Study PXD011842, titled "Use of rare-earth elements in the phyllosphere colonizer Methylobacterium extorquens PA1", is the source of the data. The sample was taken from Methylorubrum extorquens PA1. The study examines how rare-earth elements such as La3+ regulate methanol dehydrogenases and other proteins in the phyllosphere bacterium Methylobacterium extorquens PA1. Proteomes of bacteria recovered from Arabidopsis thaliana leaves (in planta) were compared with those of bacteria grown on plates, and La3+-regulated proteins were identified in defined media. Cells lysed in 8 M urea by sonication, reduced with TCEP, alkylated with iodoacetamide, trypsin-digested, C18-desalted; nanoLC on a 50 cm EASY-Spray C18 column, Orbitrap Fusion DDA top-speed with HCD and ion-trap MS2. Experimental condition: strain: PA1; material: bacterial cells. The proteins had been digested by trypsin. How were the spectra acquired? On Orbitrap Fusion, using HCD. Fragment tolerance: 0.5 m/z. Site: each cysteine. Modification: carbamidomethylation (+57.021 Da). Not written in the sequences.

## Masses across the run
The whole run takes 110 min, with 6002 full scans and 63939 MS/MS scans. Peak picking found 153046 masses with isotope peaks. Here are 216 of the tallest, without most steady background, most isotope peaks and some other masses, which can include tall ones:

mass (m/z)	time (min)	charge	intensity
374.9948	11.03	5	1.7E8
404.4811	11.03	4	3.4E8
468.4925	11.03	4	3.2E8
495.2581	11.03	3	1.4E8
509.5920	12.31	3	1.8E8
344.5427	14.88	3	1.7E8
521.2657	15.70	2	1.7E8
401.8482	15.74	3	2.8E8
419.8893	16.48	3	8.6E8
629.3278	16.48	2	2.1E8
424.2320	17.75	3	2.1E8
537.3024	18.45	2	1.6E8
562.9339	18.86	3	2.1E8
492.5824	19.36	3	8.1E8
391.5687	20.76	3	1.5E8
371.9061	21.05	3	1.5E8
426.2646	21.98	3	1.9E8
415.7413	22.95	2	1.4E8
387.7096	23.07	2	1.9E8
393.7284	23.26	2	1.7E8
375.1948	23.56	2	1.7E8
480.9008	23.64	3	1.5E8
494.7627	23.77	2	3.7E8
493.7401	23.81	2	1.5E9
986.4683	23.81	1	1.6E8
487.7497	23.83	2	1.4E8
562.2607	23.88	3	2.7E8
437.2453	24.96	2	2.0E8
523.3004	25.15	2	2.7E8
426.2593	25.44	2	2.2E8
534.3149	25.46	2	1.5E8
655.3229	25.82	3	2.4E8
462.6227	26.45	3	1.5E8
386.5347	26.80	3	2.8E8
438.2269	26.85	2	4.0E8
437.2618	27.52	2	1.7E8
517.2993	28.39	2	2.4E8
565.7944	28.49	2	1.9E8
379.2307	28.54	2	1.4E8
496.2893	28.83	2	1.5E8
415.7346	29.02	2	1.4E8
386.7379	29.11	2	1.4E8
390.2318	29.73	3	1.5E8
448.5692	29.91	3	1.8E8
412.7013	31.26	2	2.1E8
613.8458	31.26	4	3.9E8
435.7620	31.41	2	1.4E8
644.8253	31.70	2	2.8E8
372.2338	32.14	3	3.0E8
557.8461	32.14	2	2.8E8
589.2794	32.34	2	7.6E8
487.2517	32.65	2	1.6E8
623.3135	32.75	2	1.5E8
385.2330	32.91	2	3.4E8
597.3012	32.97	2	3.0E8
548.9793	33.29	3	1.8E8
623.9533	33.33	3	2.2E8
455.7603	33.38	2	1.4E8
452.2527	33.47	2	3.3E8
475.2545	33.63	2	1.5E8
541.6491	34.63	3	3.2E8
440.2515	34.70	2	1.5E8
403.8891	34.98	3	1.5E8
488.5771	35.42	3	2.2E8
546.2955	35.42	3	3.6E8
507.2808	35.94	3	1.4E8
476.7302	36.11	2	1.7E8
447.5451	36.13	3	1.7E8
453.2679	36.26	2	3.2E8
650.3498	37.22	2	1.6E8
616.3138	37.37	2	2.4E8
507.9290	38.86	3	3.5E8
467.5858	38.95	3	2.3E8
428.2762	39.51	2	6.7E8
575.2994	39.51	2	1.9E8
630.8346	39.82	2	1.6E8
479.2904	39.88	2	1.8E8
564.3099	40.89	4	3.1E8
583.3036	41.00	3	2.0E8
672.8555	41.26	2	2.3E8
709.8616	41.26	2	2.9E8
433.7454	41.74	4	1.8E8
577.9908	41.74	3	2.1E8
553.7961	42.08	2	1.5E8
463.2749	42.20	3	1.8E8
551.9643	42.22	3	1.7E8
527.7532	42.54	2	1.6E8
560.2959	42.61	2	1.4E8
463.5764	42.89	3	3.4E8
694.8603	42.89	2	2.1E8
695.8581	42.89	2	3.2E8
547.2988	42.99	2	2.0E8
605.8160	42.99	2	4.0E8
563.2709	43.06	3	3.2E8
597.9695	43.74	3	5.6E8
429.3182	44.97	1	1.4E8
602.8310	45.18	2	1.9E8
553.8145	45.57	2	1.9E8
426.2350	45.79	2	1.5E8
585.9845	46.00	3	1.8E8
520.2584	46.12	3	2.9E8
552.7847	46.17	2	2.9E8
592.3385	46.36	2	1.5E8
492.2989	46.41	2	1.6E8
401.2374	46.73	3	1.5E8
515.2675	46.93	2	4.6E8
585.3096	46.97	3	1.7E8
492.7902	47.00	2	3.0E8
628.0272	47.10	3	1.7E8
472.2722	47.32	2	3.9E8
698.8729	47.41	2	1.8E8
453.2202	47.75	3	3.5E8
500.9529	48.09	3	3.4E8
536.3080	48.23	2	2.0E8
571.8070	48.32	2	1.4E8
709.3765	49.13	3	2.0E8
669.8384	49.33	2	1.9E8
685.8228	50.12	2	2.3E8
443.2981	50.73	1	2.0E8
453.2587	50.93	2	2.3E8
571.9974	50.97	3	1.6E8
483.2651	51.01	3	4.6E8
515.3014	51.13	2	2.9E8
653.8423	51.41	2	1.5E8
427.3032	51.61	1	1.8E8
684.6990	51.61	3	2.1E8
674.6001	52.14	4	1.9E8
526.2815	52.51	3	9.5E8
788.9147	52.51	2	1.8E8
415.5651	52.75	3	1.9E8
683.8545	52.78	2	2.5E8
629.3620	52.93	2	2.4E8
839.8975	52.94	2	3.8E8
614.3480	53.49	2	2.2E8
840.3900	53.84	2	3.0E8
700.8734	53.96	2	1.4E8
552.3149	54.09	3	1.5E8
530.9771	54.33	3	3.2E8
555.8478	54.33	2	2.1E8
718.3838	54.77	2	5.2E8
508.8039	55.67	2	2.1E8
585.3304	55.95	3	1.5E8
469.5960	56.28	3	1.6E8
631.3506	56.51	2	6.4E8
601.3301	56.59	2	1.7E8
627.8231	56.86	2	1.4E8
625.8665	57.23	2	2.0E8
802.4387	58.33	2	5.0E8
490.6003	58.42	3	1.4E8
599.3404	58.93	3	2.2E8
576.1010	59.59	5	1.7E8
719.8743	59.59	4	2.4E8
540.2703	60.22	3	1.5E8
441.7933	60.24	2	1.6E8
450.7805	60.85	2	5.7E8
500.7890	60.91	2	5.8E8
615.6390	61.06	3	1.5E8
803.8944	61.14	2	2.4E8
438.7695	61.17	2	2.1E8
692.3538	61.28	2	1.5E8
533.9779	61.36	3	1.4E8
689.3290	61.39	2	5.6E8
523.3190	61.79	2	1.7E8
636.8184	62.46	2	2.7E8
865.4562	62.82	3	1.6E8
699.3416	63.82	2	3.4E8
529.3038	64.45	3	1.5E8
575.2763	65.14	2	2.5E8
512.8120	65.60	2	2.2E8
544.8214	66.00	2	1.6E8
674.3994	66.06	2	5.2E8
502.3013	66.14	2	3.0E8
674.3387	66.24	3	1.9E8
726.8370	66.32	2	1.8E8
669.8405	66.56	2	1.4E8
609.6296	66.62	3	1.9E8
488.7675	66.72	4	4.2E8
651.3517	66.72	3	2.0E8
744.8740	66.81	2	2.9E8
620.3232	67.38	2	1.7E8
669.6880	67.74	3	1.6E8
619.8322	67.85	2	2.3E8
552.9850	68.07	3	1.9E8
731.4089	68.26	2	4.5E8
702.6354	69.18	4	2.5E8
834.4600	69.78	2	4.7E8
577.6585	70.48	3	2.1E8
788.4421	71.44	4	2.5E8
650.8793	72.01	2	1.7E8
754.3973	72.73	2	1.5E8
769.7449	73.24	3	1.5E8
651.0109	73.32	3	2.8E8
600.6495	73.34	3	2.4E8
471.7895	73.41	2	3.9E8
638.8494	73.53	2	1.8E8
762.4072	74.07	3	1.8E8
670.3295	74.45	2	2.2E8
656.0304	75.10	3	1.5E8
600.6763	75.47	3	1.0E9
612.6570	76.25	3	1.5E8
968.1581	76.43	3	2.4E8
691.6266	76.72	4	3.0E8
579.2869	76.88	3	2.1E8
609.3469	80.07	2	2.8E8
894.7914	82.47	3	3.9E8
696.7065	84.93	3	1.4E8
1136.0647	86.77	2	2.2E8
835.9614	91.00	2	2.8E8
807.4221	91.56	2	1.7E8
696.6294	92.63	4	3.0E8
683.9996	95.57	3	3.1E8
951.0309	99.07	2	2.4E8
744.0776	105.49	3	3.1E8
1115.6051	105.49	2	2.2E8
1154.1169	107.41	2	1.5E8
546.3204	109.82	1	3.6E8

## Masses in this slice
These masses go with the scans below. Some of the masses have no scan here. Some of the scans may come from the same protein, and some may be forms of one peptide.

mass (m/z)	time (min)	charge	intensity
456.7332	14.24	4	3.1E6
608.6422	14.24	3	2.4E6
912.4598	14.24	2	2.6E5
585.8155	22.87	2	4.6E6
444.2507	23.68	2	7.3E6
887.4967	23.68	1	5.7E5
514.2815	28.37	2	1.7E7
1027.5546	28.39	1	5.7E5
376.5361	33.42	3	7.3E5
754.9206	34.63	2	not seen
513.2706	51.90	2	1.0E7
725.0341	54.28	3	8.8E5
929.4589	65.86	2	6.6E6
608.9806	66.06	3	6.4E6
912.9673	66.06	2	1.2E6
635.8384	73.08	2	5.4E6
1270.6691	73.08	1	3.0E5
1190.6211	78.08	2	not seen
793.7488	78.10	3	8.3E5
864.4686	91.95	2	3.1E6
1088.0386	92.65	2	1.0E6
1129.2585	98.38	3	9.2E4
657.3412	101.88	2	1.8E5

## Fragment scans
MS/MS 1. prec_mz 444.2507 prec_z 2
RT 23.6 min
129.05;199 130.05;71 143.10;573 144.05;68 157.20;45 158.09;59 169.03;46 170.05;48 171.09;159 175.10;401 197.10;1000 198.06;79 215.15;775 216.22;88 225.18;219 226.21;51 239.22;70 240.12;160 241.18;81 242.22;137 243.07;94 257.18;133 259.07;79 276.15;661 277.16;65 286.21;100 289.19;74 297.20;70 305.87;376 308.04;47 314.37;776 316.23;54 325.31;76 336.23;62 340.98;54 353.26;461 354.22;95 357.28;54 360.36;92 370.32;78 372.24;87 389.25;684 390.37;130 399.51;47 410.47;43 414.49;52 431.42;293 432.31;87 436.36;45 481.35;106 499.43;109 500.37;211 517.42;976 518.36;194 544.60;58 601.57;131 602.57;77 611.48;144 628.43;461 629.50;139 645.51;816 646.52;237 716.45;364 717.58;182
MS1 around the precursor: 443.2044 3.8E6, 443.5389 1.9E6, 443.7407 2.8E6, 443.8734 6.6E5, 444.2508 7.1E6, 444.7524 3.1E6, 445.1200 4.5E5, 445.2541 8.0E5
Plausible peptides: {"EIQQLTR": "99%"}
Source protein: Uncharacterized protein (BK022_07870, A0A1S1P7I6, Methylorubrum extorquens)
Peak assignments: 157.20 [y1-H2O]; 158.09 [y1-NH3]; 175.10 [y1]; 215.15 [a2]; 225.18 [b2-H2O]; 276.15 [y2]; 353.26 [b3-H2O]; 372.24 [y3-NH3]; 389.25 [y3]; 390.37 [y3 13C]; 517.42 [y4]; 518.36 [y4 13C]; 645.51 [y5]; 646.52 [y5 13C]

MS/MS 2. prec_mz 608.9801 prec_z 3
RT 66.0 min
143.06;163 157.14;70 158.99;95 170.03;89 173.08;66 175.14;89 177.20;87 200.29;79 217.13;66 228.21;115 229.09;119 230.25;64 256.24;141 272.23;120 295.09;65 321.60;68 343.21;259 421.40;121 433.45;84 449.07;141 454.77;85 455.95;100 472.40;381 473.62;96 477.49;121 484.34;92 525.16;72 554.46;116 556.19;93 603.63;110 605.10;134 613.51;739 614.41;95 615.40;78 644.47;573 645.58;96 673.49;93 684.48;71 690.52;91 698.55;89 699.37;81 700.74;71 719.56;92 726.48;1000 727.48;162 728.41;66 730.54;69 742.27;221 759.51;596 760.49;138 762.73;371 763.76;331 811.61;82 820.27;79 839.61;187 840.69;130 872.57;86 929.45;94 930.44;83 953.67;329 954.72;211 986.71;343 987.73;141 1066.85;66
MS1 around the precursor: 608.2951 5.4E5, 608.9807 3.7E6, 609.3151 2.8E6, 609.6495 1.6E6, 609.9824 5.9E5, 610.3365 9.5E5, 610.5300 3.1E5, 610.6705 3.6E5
Plausible peptides: {"RVPMEILGGLDGDEPAR": "99%"}
Source protein: Uncharacterized protein (BK022_07870, A0A1S1P7I6, Methylorubrum extorquens)
Peak assignments: 157.14 [y1-H2O]; 175.14 [y1]; 177.20 [b3(2+)]; 228.21 [y2-H2O or a2]; 256.24 [b2]; 343.21 [y3]; 449.07 [b8(2+)]; 472.40 [y4]; 477.49 [b9(2+)]; 484.34 [b4]; 525.16 [b10-H2O(2+)]; 613.51 [b5]; 614.41 [b5 13C]; 644.47 [y6]; 645.58 [y6 13C]; 698.55 [a6]; 726.48 [b6]; 727.48 [b6 13C]; 742.27 [b14(2+)]; 759.51 [y7]; 760.49 [y7 13C]; 811.61 [a7]; 839.61 [b7]; 840.69 [b7 13C]; 872.57 [y8]; 929.45 [y9]; 953.67 [b9]; 954.72 [b9 13C]; 986.71 [y10]; 987.73 [y10 13C]; 1066.85 [b10]

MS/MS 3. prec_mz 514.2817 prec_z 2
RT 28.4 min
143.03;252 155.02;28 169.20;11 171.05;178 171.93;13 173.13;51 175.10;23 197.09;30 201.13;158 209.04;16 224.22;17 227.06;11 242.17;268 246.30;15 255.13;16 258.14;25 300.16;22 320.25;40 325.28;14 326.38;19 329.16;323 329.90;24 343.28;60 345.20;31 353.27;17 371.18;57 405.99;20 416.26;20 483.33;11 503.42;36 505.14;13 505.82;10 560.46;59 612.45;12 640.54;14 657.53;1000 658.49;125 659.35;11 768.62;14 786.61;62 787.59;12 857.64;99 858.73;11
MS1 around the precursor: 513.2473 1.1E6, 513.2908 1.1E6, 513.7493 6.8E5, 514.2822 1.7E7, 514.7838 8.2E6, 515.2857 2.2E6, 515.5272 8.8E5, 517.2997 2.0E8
Plausible peptides: {"GIAEPGSAVAR": "99%"}
Source protein: Tim44 domain-containing protein (KEC54_08980, A0AAX3WNM7, Methylorubrum extorquens)
Peak assignments: 143.03 [a2]; 171.05 [b2]; 175.10 [y1]; 242.17 [b3]; 320.25 [y7-H2O(2+)]; 329.16 [y7(2+)]; 343.28 [a4]; 345.20 [y3]; 371.18 [b4]; 503.42 [y5]; 560.46 [y6]; 657.53 [y7]; 658.49 [y7 13C]; 786.61 [y8]; 787.59 [y8 13C]; 857.64 [y9]; 858.73 [y9 13C]

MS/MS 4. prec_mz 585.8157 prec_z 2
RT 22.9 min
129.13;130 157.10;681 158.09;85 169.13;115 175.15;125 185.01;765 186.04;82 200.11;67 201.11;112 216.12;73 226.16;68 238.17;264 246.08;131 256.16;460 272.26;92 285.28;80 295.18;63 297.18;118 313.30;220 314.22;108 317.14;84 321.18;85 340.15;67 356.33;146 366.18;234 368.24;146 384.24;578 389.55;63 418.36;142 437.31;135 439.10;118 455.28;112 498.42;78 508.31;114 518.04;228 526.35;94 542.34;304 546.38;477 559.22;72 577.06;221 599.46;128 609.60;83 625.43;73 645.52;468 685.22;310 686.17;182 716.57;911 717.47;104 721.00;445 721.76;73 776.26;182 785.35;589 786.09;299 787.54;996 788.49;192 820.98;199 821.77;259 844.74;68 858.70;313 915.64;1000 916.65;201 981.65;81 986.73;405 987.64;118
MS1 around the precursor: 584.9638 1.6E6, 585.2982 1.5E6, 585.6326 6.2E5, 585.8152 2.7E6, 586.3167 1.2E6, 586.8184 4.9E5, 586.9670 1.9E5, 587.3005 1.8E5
Plausible peptides: {"SPAGAAAVQTAAR": "99%"}
Source protein: Tim44 domain-containing protein (KEC54_08980, A0AAX3WNM7, Methylorubrum extorquens)
Peak assignments: 157.10 [a2 or y1-H2O]; 175.15 [y1]; 185.01 [b2]; 238.17 [b3-H2O]; 246.08 [y2]; 256.16 [b3]; 285.28 [a4]; 295.18 [b4-H2O]; 313.30 [b4]; 317.14 [y3]; 356.33 [a5]; 366.18 [b5-H2O]; 384.24 [b5]; 418.36 [y4]; 437.31 [b6-H2O]; 455.28 [b6]; 498.42 [a7]; 508.31 [b7-H2O]; 526.35 [b7]; 542.34 [y12(2+)]; 546.38 [y5]; 577.06 [p-H2O(2+)]; 625.43 [b8]; 645.52 [y6]; 716.57 [y7]; 717.47 [y7 13C]; 787.54 [y8]; 788.49 [y8 13C]; 858.70 [y9]; 915.64 [y10]; 916.65 [y10 13C]; 986.73 [y11]; 987.64 [y11 13C]

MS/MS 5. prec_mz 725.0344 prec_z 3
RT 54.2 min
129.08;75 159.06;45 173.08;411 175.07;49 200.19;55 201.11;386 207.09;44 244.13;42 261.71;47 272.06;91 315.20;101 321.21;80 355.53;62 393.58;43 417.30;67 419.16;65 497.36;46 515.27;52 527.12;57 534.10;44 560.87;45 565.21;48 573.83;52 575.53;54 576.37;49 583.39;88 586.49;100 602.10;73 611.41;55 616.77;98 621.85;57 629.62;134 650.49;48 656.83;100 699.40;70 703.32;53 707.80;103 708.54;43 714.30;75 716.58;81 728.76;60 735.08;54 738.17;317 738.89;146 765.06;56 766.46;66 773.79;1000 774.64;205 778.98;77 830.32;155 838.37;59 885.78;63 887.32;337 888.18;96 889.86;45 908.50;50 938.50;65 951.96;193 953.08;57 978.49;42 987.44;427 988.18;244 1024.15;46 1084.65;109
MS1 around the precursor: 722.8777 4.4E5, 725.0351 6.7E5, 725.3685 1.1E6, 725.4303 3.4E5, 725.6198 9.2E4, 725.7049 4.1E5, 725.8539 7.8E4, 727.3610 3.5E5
Plausible peptides: {"SLAENIAYARPGASPEEIER": "99%"}
Source protein: ABC transporter ATP-binding protein (KEC54_15750, A0AAX3WAD2, Methylorubrum extorquens)
Peak assignments: 173.08 [a2]; 175.07 [y1]; 201.11 [b2]; 244.13 [a3]; 272.06 [b3]; 417.30 [y3]; 515.27 [b5]; 656.83 [y12(2+)]; 699.40 [b7]; 738.17 [y13(2+)]; 773.79 [y14(2+)]; 830.32 [y15(2+)]; 887.32 [y16(2+)]; 951.96 [y17(2+)]; 987.44 [y9]; 1084.65 [y10]

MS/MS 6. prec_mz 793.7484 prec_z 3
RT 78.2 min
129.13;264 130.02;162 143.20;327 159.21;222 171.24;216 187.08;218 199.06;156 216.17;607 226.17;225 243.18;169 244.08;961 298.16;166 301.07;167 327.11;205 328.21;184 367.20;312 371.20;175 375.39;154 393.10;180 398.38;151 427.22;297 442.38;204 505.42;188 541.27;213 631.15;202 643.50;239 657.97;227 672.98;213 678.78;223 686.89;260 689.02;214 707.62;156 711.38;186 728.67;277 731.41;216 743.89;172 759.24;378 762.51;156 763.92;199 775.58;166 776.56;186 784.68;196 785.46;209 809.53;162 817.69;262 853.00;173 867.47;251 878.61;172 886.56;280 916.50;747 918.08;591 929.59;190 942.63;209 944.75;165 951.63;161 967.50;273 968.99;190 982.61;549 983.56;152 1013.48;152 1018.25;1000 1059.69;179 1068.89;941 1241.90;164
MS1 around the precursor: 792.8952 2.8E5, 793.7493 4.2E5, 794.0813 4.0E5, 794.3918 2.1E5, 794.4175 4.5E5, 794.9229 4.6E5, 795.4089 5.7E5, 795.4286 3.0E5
Plausible peptides: {"NETAETTFISIDKAEIAAVEVK": "90%"}
Source protein: Tim44 domain-containing protein (KEC54_08980, A0AAX3WNM7, Methylorubrum extorquens)
Peak assignments: 129.13 [y1-H2O]; 216.17 [a2]; 226.17 [b2-H2O]; 244.08 [b2]; 327.11 [b3-H2O]; 375.39 [y3]; 643.50 [y12(2+)]; 686.89 [y13(2+)]; 711.38 [y7-H2O]; 743.89 [y14(2+)]; 867.47 [y16(2+)]; 918.08 [y17(2+) or b17(2+)]; 929.59 [y9]; 982.61 [y18(2+)]; 1018.25 [y19(2+)]; 1068.89 [y20(2+)]

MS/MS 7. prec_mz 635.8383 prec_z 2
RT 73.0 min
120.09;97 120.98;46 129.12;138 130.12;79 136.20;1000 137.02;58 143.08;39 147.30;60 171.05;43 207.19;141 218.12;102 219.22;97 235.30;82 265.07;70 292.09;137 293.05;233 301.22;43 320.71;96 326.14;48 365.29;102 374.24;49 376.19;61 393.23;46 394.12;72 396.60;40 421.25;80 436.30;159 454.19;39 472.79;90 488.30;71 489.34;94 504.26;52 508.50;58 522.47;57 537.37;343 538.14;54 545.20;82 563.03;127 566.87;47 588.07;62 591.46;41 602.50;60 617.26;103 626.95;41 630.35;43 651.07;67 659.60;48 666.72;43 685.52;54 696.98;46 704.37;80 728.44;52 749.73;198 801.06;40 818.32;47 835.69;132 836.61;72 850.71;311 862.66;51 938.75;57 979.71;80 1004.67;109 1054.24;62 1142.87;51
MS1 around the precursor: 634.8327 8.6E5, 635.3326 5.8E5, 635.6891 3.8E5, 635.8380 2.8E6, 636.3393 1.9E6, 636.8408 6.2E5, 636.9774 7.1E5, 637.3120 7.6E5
Plausible peptides: {"GAYETIVTAFAK": "99%"}
Source protein: Tim44 domain-containing protein (KEC54_08980, A0AAX3WNM7, Methylorubrum extorquens)
Peak assignments: 120.09 [imm F]; 129.12 [b2]; 136.20 [imm Y]; 147.30 [y1]; 218.12 [y2]; 292.09 [b3]; 365.29 [y3]; 393.23 [a4]; 421.25 [b4]; 436.30 [y4]; 504.26 [b5-H2O]; 522.47 [b5]; 537.37 [y5]; 563.03 [y10-H2O(2+)]; 617.26 [b6-H2O]; 626.95 [p-H2O(2+)]; 749.73 [y7]; 835.69 [b8]; 836.61 [b8 13C]; 850.71 [y8]; 979.71 [y9]; 1142.87 [y10]

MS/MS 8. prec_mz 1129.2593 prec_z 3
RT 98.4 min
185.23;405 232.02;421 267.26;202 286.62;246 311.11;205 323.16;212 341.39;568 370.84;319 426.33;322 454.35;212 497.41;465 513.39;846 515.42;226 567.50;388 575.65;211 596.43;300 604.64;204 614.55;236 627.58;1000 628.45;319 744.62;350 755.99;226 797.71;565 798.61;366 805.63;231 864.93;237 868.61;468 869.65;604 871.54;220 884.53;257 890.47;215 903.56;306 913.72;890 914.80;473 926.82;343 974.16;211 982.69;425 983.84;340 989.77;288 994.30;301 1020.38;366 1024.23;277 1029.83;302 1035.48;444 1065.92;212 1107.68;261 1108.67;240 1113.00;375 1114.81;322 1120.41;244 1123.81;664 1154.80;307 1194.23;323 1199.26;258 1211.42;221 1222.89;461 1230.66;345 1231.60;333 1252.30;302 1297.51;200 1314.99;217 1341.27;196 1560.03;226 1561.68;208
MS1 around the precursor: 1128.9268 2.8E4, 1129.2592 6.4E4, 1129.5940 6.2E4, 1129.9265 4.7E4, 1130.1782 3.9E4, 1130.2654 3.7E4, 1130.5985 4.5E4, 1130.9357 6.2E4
Plausible peptides: {"VIQLLGEMPAHALDAPPACAVFTGGAGLNPALGR selected as M+1": "90%"}
Source protein: Glutamate racemase (murI, A0AAX3WDX5, Methylorubrum extorquens)
Peak assignments: 185.23 [a2]; 232.02 [y2]; 341.39 [b3]; 370.84 [y7(2+)]; 454.35 [b4]; 513.39 [y5]; 567.50 [b5]; 627.58 [y6]; 628.45 [y6 13C]; 797.71 [y8]; 798.61 [y8 13C]; 864.93 [y18(2+)]; 868.61 [y9]; 884.53 [b8]; 913.72 [y19(2+)]; 982.69 [y11]; 983.84 [y11 13C]; 1230.66 [y13 or b24(2+)]; 1560.03 [b15]

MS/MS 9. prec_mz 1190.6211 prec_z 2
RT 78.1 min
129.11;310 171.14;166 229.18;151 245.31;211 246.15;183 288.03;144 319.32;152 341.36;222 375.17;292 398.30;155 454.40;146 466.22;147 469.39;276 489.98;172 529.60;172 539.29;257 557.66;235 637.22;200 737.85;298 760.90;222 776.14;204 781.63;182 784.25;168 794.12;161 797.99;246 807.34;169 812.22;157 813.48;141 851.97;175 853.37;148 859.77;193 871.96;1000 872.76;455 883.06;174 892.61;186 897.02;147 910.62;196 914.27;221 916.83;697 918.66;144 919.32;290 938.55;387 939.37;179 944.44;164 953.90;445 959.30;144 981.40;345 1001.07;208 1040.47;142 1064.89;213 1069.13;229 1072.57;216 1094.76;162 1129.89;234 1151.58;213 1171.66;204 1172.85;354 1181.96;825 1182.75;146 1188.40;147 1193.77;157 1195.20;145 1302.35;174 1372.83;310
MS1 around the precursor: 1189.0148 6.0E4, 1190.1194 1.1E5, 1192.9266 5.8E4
Plausible peptides: {"NETAETTFISIDKAEIAAVEVK selected as M+1": "35%", "something unlisted": "65%"}
Source protein: Tim44 domain-containing protein (KEC54_08980, A0AAX3WNM7, Methylorubrum extorquens), if the peptide is right
Peak assignments: 129.11 [y1-H2O]; 229.18 [y2-NH3]; 375.17 [y3]; 398.30 [b4-H2O]; 953.90 [b18(2+)]; 1094.76 [b10]; 1172.85 [y11]; 1181.96 [p-NH3(2+)]; 1372.83 [y13]

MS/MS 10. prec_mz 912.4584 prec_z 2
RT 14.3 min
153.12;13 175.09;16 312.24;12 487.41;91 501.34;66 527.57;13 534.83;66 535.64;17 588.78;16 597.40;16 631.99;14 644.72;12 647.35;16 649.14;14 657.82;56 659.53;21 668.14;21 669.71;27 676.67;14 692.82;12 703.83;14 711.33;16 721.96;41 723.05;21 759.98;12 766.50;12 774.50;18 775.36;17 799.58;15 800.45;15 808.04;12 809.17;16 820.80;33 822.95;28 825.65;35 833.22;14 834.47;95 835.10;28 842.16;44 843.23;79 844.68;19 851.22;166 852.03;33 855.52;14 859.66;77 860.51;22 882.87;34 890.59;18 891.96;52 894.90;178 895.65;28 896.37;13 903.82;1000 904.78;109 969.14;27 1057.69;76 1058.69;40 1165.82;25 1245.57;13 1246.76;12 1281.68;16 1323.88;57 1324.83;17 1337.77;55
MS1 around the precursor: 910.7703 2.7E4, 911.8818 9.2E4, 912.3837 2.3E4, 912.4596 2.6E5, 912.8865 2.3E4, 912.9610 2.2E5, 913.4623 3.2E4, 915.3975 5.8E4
Plausible peptides: {"NRTEPPAGRGEGDNVVR": "90%"}
Source protein: Tim44 domain-containing protein (KEC54_08980, A0AAX3WNM7, Methylorubrum extorquens)
Peak assignments: 487.41 [y4]; 501.34 [b4]; 659.53 [y6]; 825.65 [b16(2+)]; 903.82 [p-H2O(2+)]; 1165.82 [b11]; 1323.88 [y13]; 1324.83 [y13 13C]; 1337.77 [b13]

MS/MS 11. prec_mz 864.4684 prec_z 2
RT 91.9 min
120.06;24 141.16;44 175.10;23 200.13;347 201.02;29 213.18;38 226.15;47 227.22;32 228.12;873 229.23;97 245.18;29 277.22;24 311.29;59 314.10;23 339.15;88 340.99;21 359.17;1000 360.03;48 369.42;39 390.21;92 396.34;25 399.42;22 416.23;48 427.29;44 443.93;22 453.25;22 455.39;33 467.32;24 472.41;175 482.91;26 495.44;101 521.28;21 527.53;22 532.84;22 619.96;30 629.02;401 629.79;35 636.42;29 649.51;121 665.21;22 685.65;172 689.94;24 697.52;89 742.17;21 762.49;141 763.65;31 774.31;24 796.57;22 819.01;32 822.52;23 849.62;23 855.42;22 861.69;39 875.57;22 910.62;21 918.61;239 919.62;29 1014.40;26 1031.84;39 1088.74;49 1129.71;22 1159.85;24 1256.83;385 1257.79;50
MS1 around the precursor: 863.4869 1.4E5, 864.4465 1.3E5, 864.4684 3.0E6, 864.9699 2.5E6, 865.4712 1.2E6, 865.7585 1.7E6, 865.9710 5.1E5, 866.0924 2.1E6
Plausible peptides: no peptide assigned

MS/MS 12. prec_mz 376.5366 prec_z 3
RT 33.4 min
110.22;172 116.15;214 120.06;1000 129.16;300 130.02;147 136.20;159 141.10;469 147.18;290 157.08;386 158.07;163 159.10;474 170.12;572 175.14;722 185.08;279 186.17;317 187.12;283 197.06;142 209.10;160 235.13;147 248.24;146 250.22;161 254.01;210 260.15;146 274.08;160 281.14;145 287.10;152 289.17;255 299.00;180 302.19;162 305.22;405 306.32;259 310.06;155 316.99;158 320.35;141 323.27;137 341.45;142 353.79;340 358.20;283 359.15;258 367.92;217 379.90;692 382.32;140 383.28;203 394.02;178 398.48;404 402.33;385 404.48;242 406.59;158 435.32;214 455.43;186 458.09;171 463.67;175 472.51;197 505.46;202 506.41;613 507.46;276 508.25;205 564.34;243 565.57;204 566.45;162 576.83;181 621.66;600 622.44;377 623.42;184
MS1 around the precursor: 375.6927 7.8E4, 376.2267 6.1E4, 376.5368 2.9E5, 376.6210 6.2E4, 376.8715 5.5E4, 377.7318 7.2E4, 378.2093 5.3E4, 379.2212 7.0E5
Plausible peptides: {"LANAHDFIAR": "99%"}
Source protein: ABC transporter ATP-binding protein (KEC54_15750, A0AAX3WAD2, Methylorubrum extorquens)
Peak assignments: 110.22 [imm H]; 120.06 [imm F]; 157.08 [a2 or y1-H2O]; 175.14 [y1]; 185.08 [b2]; 379.90 [y6(2+)]; 472.51 [y8(2+)]; 506.41 [y4]; 621.66 [y5]

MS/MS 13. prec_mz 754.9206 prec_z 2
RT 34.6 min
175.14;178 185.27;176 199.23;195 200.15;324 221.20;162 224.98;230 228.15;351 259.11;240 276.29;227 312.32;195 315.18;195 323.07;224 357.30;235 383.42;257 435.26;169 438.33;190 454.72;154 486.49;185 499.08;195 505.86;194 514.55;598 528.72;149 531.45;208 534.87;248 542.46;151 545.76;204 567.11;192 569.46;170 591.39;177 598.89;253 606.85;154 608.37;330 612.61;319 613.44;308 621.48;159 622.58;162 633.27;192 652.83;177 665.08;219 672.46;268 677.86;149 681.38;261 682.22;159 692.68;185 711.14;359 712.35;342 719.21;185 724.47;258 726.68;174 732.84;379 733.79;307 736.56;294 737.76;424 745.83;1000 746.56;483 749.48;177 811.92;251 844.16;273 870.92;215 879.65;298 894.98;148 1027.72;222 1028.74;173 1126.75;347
Plausible peptides: {"[+43.0058]-LANAHDFIARLPK": "30%", "something unlisted": "70%"}
Source protein: ABC transporter ATP-binding protein (KEC54_15750, A0AAX3WAD2, Methylorubrum extorquens), if the peptide is right
Peak assignments: 567.11 [y5-NH3]; 665.08 [b6]; 745.83 [p-H2O(2+)]; 746.56 [p-NH3(2+)]; 811.92 [b7]; 844.16 [y7]

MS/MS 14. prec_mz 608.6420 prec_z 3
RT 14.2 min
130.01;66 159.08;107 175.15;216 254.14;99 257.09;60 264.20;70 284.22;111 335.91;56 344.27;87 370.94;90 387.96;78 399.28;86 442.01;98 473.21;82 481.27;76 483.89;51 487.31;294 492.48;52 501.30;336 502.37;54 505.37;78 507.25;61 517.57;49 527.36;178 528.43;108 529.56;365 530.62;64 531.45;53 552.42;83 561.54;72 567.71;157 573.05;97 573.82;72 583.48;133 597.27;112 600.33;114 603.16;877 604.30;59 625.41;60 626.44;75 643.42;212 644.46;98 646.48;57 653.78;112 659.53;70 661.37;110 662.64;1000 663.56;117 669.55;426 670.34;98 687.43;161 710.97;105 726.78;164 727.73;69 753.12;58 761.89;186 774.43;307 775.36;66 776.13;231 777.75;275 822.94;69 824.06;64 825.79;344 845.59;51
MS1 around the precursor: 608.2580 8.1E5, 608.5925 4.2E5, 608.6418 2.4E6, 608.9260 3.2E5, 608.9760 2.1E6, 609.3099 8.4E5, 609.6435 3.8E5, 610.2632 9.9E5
The same neutral mass as scan 10, at another charge and at about the same time. Shared peaks include that scan's b16(2+), y4 and y6.
Plausible peptides: {"NRTEPPAGRGEGDNVVR": "99%"}
Source protein: Tim44 domain-containing protein (KEC54_08980, A0AAX3WNM7, Methylorubrum extorquens)
Peak assignments: 175.15 [y1]; 254.14 [b2-NH3]; 344.27 [a3]; 487.31 [y4]; 501.30 [b4 or y9(2+)]; 529.56 [y10(2+)]; 583.48 [b11(2+)]; 659.53 [y6]; 662.64 [y13(2+)]; 669.55 [b13(2+)]; 726.78 [y14(2+) or b14(2+)]; 776.13 [b15(2+)]; 777.75 [y15(2+)]; 825.79 [b16(2+)]; 845.59 [y8]

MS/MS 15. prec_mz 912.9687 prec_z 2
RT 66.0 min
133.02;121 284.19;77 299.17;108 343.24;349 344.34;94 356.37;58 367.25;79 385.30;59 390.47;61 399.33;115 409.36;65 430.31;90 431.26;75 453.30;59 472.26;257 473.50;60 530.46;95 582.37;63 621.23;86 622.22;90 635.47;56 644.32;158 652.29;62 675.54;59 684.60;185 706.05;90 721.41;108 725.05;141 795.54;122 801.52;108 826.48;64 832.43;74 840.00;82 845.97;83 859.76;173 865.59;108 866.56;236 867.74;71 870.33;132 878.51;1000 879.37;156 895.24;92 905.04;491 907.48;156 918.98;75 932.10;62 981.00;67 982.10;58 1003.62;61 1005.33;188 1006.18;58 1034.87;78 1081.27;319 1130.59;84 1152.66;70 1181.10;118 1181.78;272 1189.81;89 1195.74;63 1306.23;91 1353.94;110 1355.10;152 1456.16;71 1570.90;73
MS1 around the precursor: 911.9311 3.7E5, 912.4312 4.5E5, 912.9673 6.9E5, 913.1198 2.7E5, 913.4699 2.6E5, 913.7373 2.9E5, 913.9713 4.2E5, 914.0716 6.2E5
The same neutral mass as scan 2, in a different charge state and at about the same time. Recurring here: that scan's y3, y4 and y6.
Plausible peptides: {"RVPMEILGGLDGDEPAR": "60%", "something unlisted": "40%"}
Source protein: Uncharacterized protein (BK022_07870, A0A1S1P7I6, Methylorubrum extorquens), if the peptide is right
Peak assignments: 343.24 [y3]; 472.26 [y4]; 644.32 [y6]; 878.51 [b8-H2O]; 879.37 [b8-H2O 13C]; 1181.78 [b11]; 1195.74 [y12-NH3]

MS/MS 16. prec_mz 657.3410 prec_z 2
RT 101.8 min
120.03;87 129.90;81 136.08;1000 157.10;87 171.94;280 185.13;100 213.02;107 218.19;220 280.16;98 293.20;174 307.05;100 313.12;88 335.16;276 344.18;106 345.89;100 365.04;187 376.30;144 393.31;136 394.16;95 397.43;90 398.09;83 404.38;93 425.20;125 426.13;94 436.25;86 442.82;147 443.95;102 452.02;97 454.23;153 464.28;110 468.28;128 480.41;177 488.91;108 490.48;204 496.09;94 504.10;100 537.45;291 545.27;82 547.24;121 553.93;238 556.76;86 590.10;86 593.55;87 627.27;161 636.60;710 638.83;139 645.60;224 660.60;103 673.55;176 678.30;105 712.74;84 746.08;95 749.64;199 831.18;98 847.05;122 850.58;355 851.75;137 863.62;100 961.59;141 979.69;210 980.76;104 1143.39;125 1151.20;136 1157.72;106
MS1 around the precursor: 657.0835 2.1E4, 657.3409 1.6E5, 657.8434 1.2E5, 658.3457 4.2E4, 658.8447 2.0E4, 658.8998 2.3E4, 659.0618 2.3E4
Relative to scan 7, the neutral mass is about 43.01 Da heavier. The peaks in common include that scan's y2, y5, y7, y8 and y9. Moved by the same mass: scan 7's b2 to 171.94, b3 to 335.16, b4 to 464.28.
Plausible peptides: {"[+43.0058]-GAYETIVTAFAK": "85%", "something unlisted": "15%"}
Source protein: Tim44 domain-containing protein (KEC54_08980, A0AAX3WNM7, Methylorubrum extorquens)
Peak assignments: 120.03 [imm F]; 136.08 [imm Y]; 171.94 [b2]; 218.19 [y2]; 335.16 [b3]; 436.25 [y4 or a4]; 464.28 [b4]; 490.48 [y9(2+)]; 537.45 [y5]; 547.24 [b5-H2O]; 636.60 [y6]; 678.30 [b6]; 749.64 [y7]; 850.58 [y8]; 851.75 [y8 13C]; 961.59 [y9-H2O]; 979.69 [y9]; 980.76 [y9 13C]

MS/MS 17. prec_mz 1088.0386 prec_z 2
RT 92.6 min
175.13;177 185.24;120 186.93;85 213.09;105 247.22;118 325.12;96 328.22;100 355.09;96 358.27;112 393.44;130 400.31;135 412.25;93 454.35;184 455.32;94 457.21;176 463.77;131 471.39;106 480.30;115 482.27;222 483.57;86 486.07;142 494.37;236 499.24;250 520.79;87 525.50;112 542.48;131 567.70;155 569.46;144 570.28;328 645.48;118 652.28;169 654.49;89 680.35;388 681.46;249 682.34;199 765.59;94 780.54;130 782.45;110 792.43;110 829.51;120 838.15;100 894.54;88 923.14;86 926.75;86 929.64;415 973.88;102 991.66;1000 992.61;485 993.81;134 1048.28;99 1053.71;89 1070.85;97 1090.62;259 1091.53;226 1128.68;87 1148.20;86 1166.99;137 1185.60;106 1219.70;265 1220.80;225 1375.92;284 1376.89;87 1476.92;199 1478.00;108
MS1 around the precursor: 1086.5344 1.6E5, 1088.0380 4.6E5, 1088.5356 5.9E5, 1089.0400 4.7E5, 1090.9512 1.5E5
Plausible peptides: {"VIDGNAETGVEVPDVWTFAR": "99%"}
Source protein: Tim44 domain-containing protein (KEC54_08980, A0AAX3WNM7, Methylorubrum extorquens)
Peak assignments: 175.13 [y1]; 185.24 [a2]; 213.09 [b2]; 328.22 [b3]; 393.44 [y3]; 471.39 [a5]; 482.27 [b5-NH3]; 494.37 [y4]; 499.24 [b5]; 542.48 [a6]; 570.28 [b6]; 680.35 [y5]; 782.45 [b8-H2O]; 829.51 [a9]; 894.54 [y7]; 991.66 [y8]; 992.61 [y8 13C]; 1090.62 [y9]; 1091.53 [y9 13C]; 1219.70 [y10]; 1220.80 [y10 13C]; 1375.92 [y12]; 1376.89 [y12 13C]; 1476.92 [y13]; 1478.00 [y13 13C]

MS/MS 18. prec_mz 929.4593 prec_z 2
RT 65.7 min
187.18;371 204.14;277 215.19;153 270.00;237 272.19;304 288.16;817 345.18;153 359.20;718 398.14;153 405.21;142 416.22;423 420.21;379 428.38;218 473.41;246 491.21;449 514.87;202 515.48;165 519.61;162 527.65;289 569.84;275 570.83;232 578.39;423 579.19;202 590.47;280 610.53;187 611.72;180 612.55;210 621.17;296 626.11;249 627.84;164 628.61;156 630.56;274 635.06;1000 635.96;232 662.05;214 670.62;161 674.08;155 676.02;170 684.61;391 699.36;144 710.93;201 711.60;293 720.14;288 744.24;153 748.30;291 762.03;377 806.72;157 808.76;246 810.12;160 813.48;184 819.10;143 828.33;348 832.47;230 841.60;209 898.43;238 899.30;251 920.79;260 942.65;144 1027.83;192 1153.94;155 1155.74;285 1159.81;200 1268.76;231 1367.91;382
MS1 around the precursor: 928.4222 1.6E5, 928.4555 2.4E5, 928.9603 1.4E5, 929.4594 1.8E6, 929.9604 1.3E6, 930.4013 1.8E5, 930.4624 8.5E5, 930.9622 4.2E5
Plausible peptides: {"TLGSRDPNWQLVATDAGG": "99%"}
Source protein: Tim44 domain-containing protein (KEC54_08980, A0AAX3WNM7, Methylorubrum extorquens)
Peak assignments: 187.18 [a2]; 204.14 [y3]; 215.19 [b2]; 272.19 [b3]; 359.20 [b4]; 420.21 [y5]; 491.21 [y6]; 515.48 [b5]; 578.39 [b10(2+)]; 635.06 [b11(2+)]; 684.61 [b12(2+)]; 699.36 [a7]; 813.48 [a8 or y9-H2O]; 1268.76 [b11]; 1367.91 [b12]

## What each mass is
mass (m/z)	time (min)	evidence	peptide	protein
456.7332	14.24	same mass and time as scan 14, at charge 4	NRTEPPAGRGEGDNVVR	Tim44 domain-containing protein (A0AAX3WNM7)
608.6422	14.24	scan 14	NRTEPPAGRGEGDNVVR	Tim44 domain-containing protein (A0AAX3WNM7)
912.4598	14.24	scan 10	NRTEPPAGRGEGDNVVR	Tim44 domain-containing protein (A0AAX3WNM7)
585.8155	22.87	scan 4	SPAGAAAVQTAAR	Tim44 domain-containing protein (A0AAX3WNM7)
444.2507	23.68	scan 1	EIQQLTR	Uncharacterized protein (A0A1S1P7I6)
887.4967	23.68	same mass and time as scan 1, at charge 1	EIQQLTR	Uncharacterized protein (A0A1S1P7I6)
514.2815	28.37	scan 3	GIAEPGSAVAR	Tim44 domain-containing protein (A0AAX3WNM7)
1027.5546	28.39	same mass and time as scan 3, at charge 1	GIAEPGSAVAR	Tim44 domain-containing protein (A0AAX3WNM7)
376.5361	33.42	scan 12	LANAHDFIAR	ABC transporter ATP-binding protein (A0AAX3WAD2)
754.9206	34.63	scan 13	[+43.0058]-LANAHDFIARLPK (only a guess)	ABC transporter ATP-binding protein (A0AAX3WAD2), if the peptide is right
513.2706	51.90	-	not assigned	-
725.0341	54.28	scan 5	SLAENIAYARPGASPEEIER	ABC transporter ATP-binding protein (A0AAX3WAD2)
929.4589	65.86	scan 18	TLGSRDPNWQLVATDAGG	Tim44 domain-containing protein (A0AAX3WNM7)
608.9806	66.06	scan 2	RVPMEILGGLDGDEPAR	Uncharacterized protein (A0A1S1P7I6)
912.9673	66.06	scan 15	RVPMEILGGLDGDEPAR (uncertain)	Uncharacterized protein (A0A1S1P7I6), if the peptide is right
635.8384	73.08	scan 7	GAYETIVTAFAK	Tim44 domain-containing protein (A0AAX3WNM7)
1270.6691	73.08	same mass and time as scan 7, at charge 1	GAYETIVTAFAK	Tim44 domain-containing protein (A0AAX3WNM7)
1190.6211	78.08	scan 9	NETAETTFISIDKAEIAAVEVK selected as M+1 (only a guess)	Tim44 domain-containing protein (A0AAX3WNM7), if the peptide is right
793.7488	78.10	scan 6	NETAETTFISIDKAEIAAVEVK	Tim44 domain-containing protein (A0AAX3WNM7)
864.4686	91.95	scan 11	not assigned	-
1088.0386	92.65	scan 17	VIDGNAETGVEVPDVWTFAR	Tim44 domain-containing protein (A0AAX3WNM7)
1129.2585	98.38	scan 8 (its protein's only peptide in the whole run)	VIQLLGEMPAHALDAPPACAVFTGGAGLNPALGR selected as M+1	murI (rests on one peptide)
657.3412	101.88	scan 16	[+43.0058]-GAYETIVTAFAK	Tim44 domain-containing protein (A0AAX3WNM7)

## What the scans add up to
- Scans 1 and 2: 2 peptides of Uncharacterized protein (BK022_07870, A0A1S1P7I6, Methylorubrum extorquens). These scans cover residues 31-47 and 67-73 of its 83 residues. Scan 15 may belong here too.
- Scans 3, 4, 6, 7, 10, 14, 16, 17 and 18: 7 peptides of Tim44 domain-containing protein (KEC54_08980, A0AAX3WNM7, Methylorubrum extorquens). These scans cover residues 44-60, 67-79, 83-93, 116-127, 156-177 and 202-239 of its 239 residues. Scan 9 may belong here too.
- Scans 5 and 12: 2 peptides of ABC transporter ATP-binding protein (KEC54_15750, A0AAX3WAD2, Methylorubrum extorquens). These scans cover residues 441-460 and 464-473 of its 595 residues. Scan 13 may belong here too.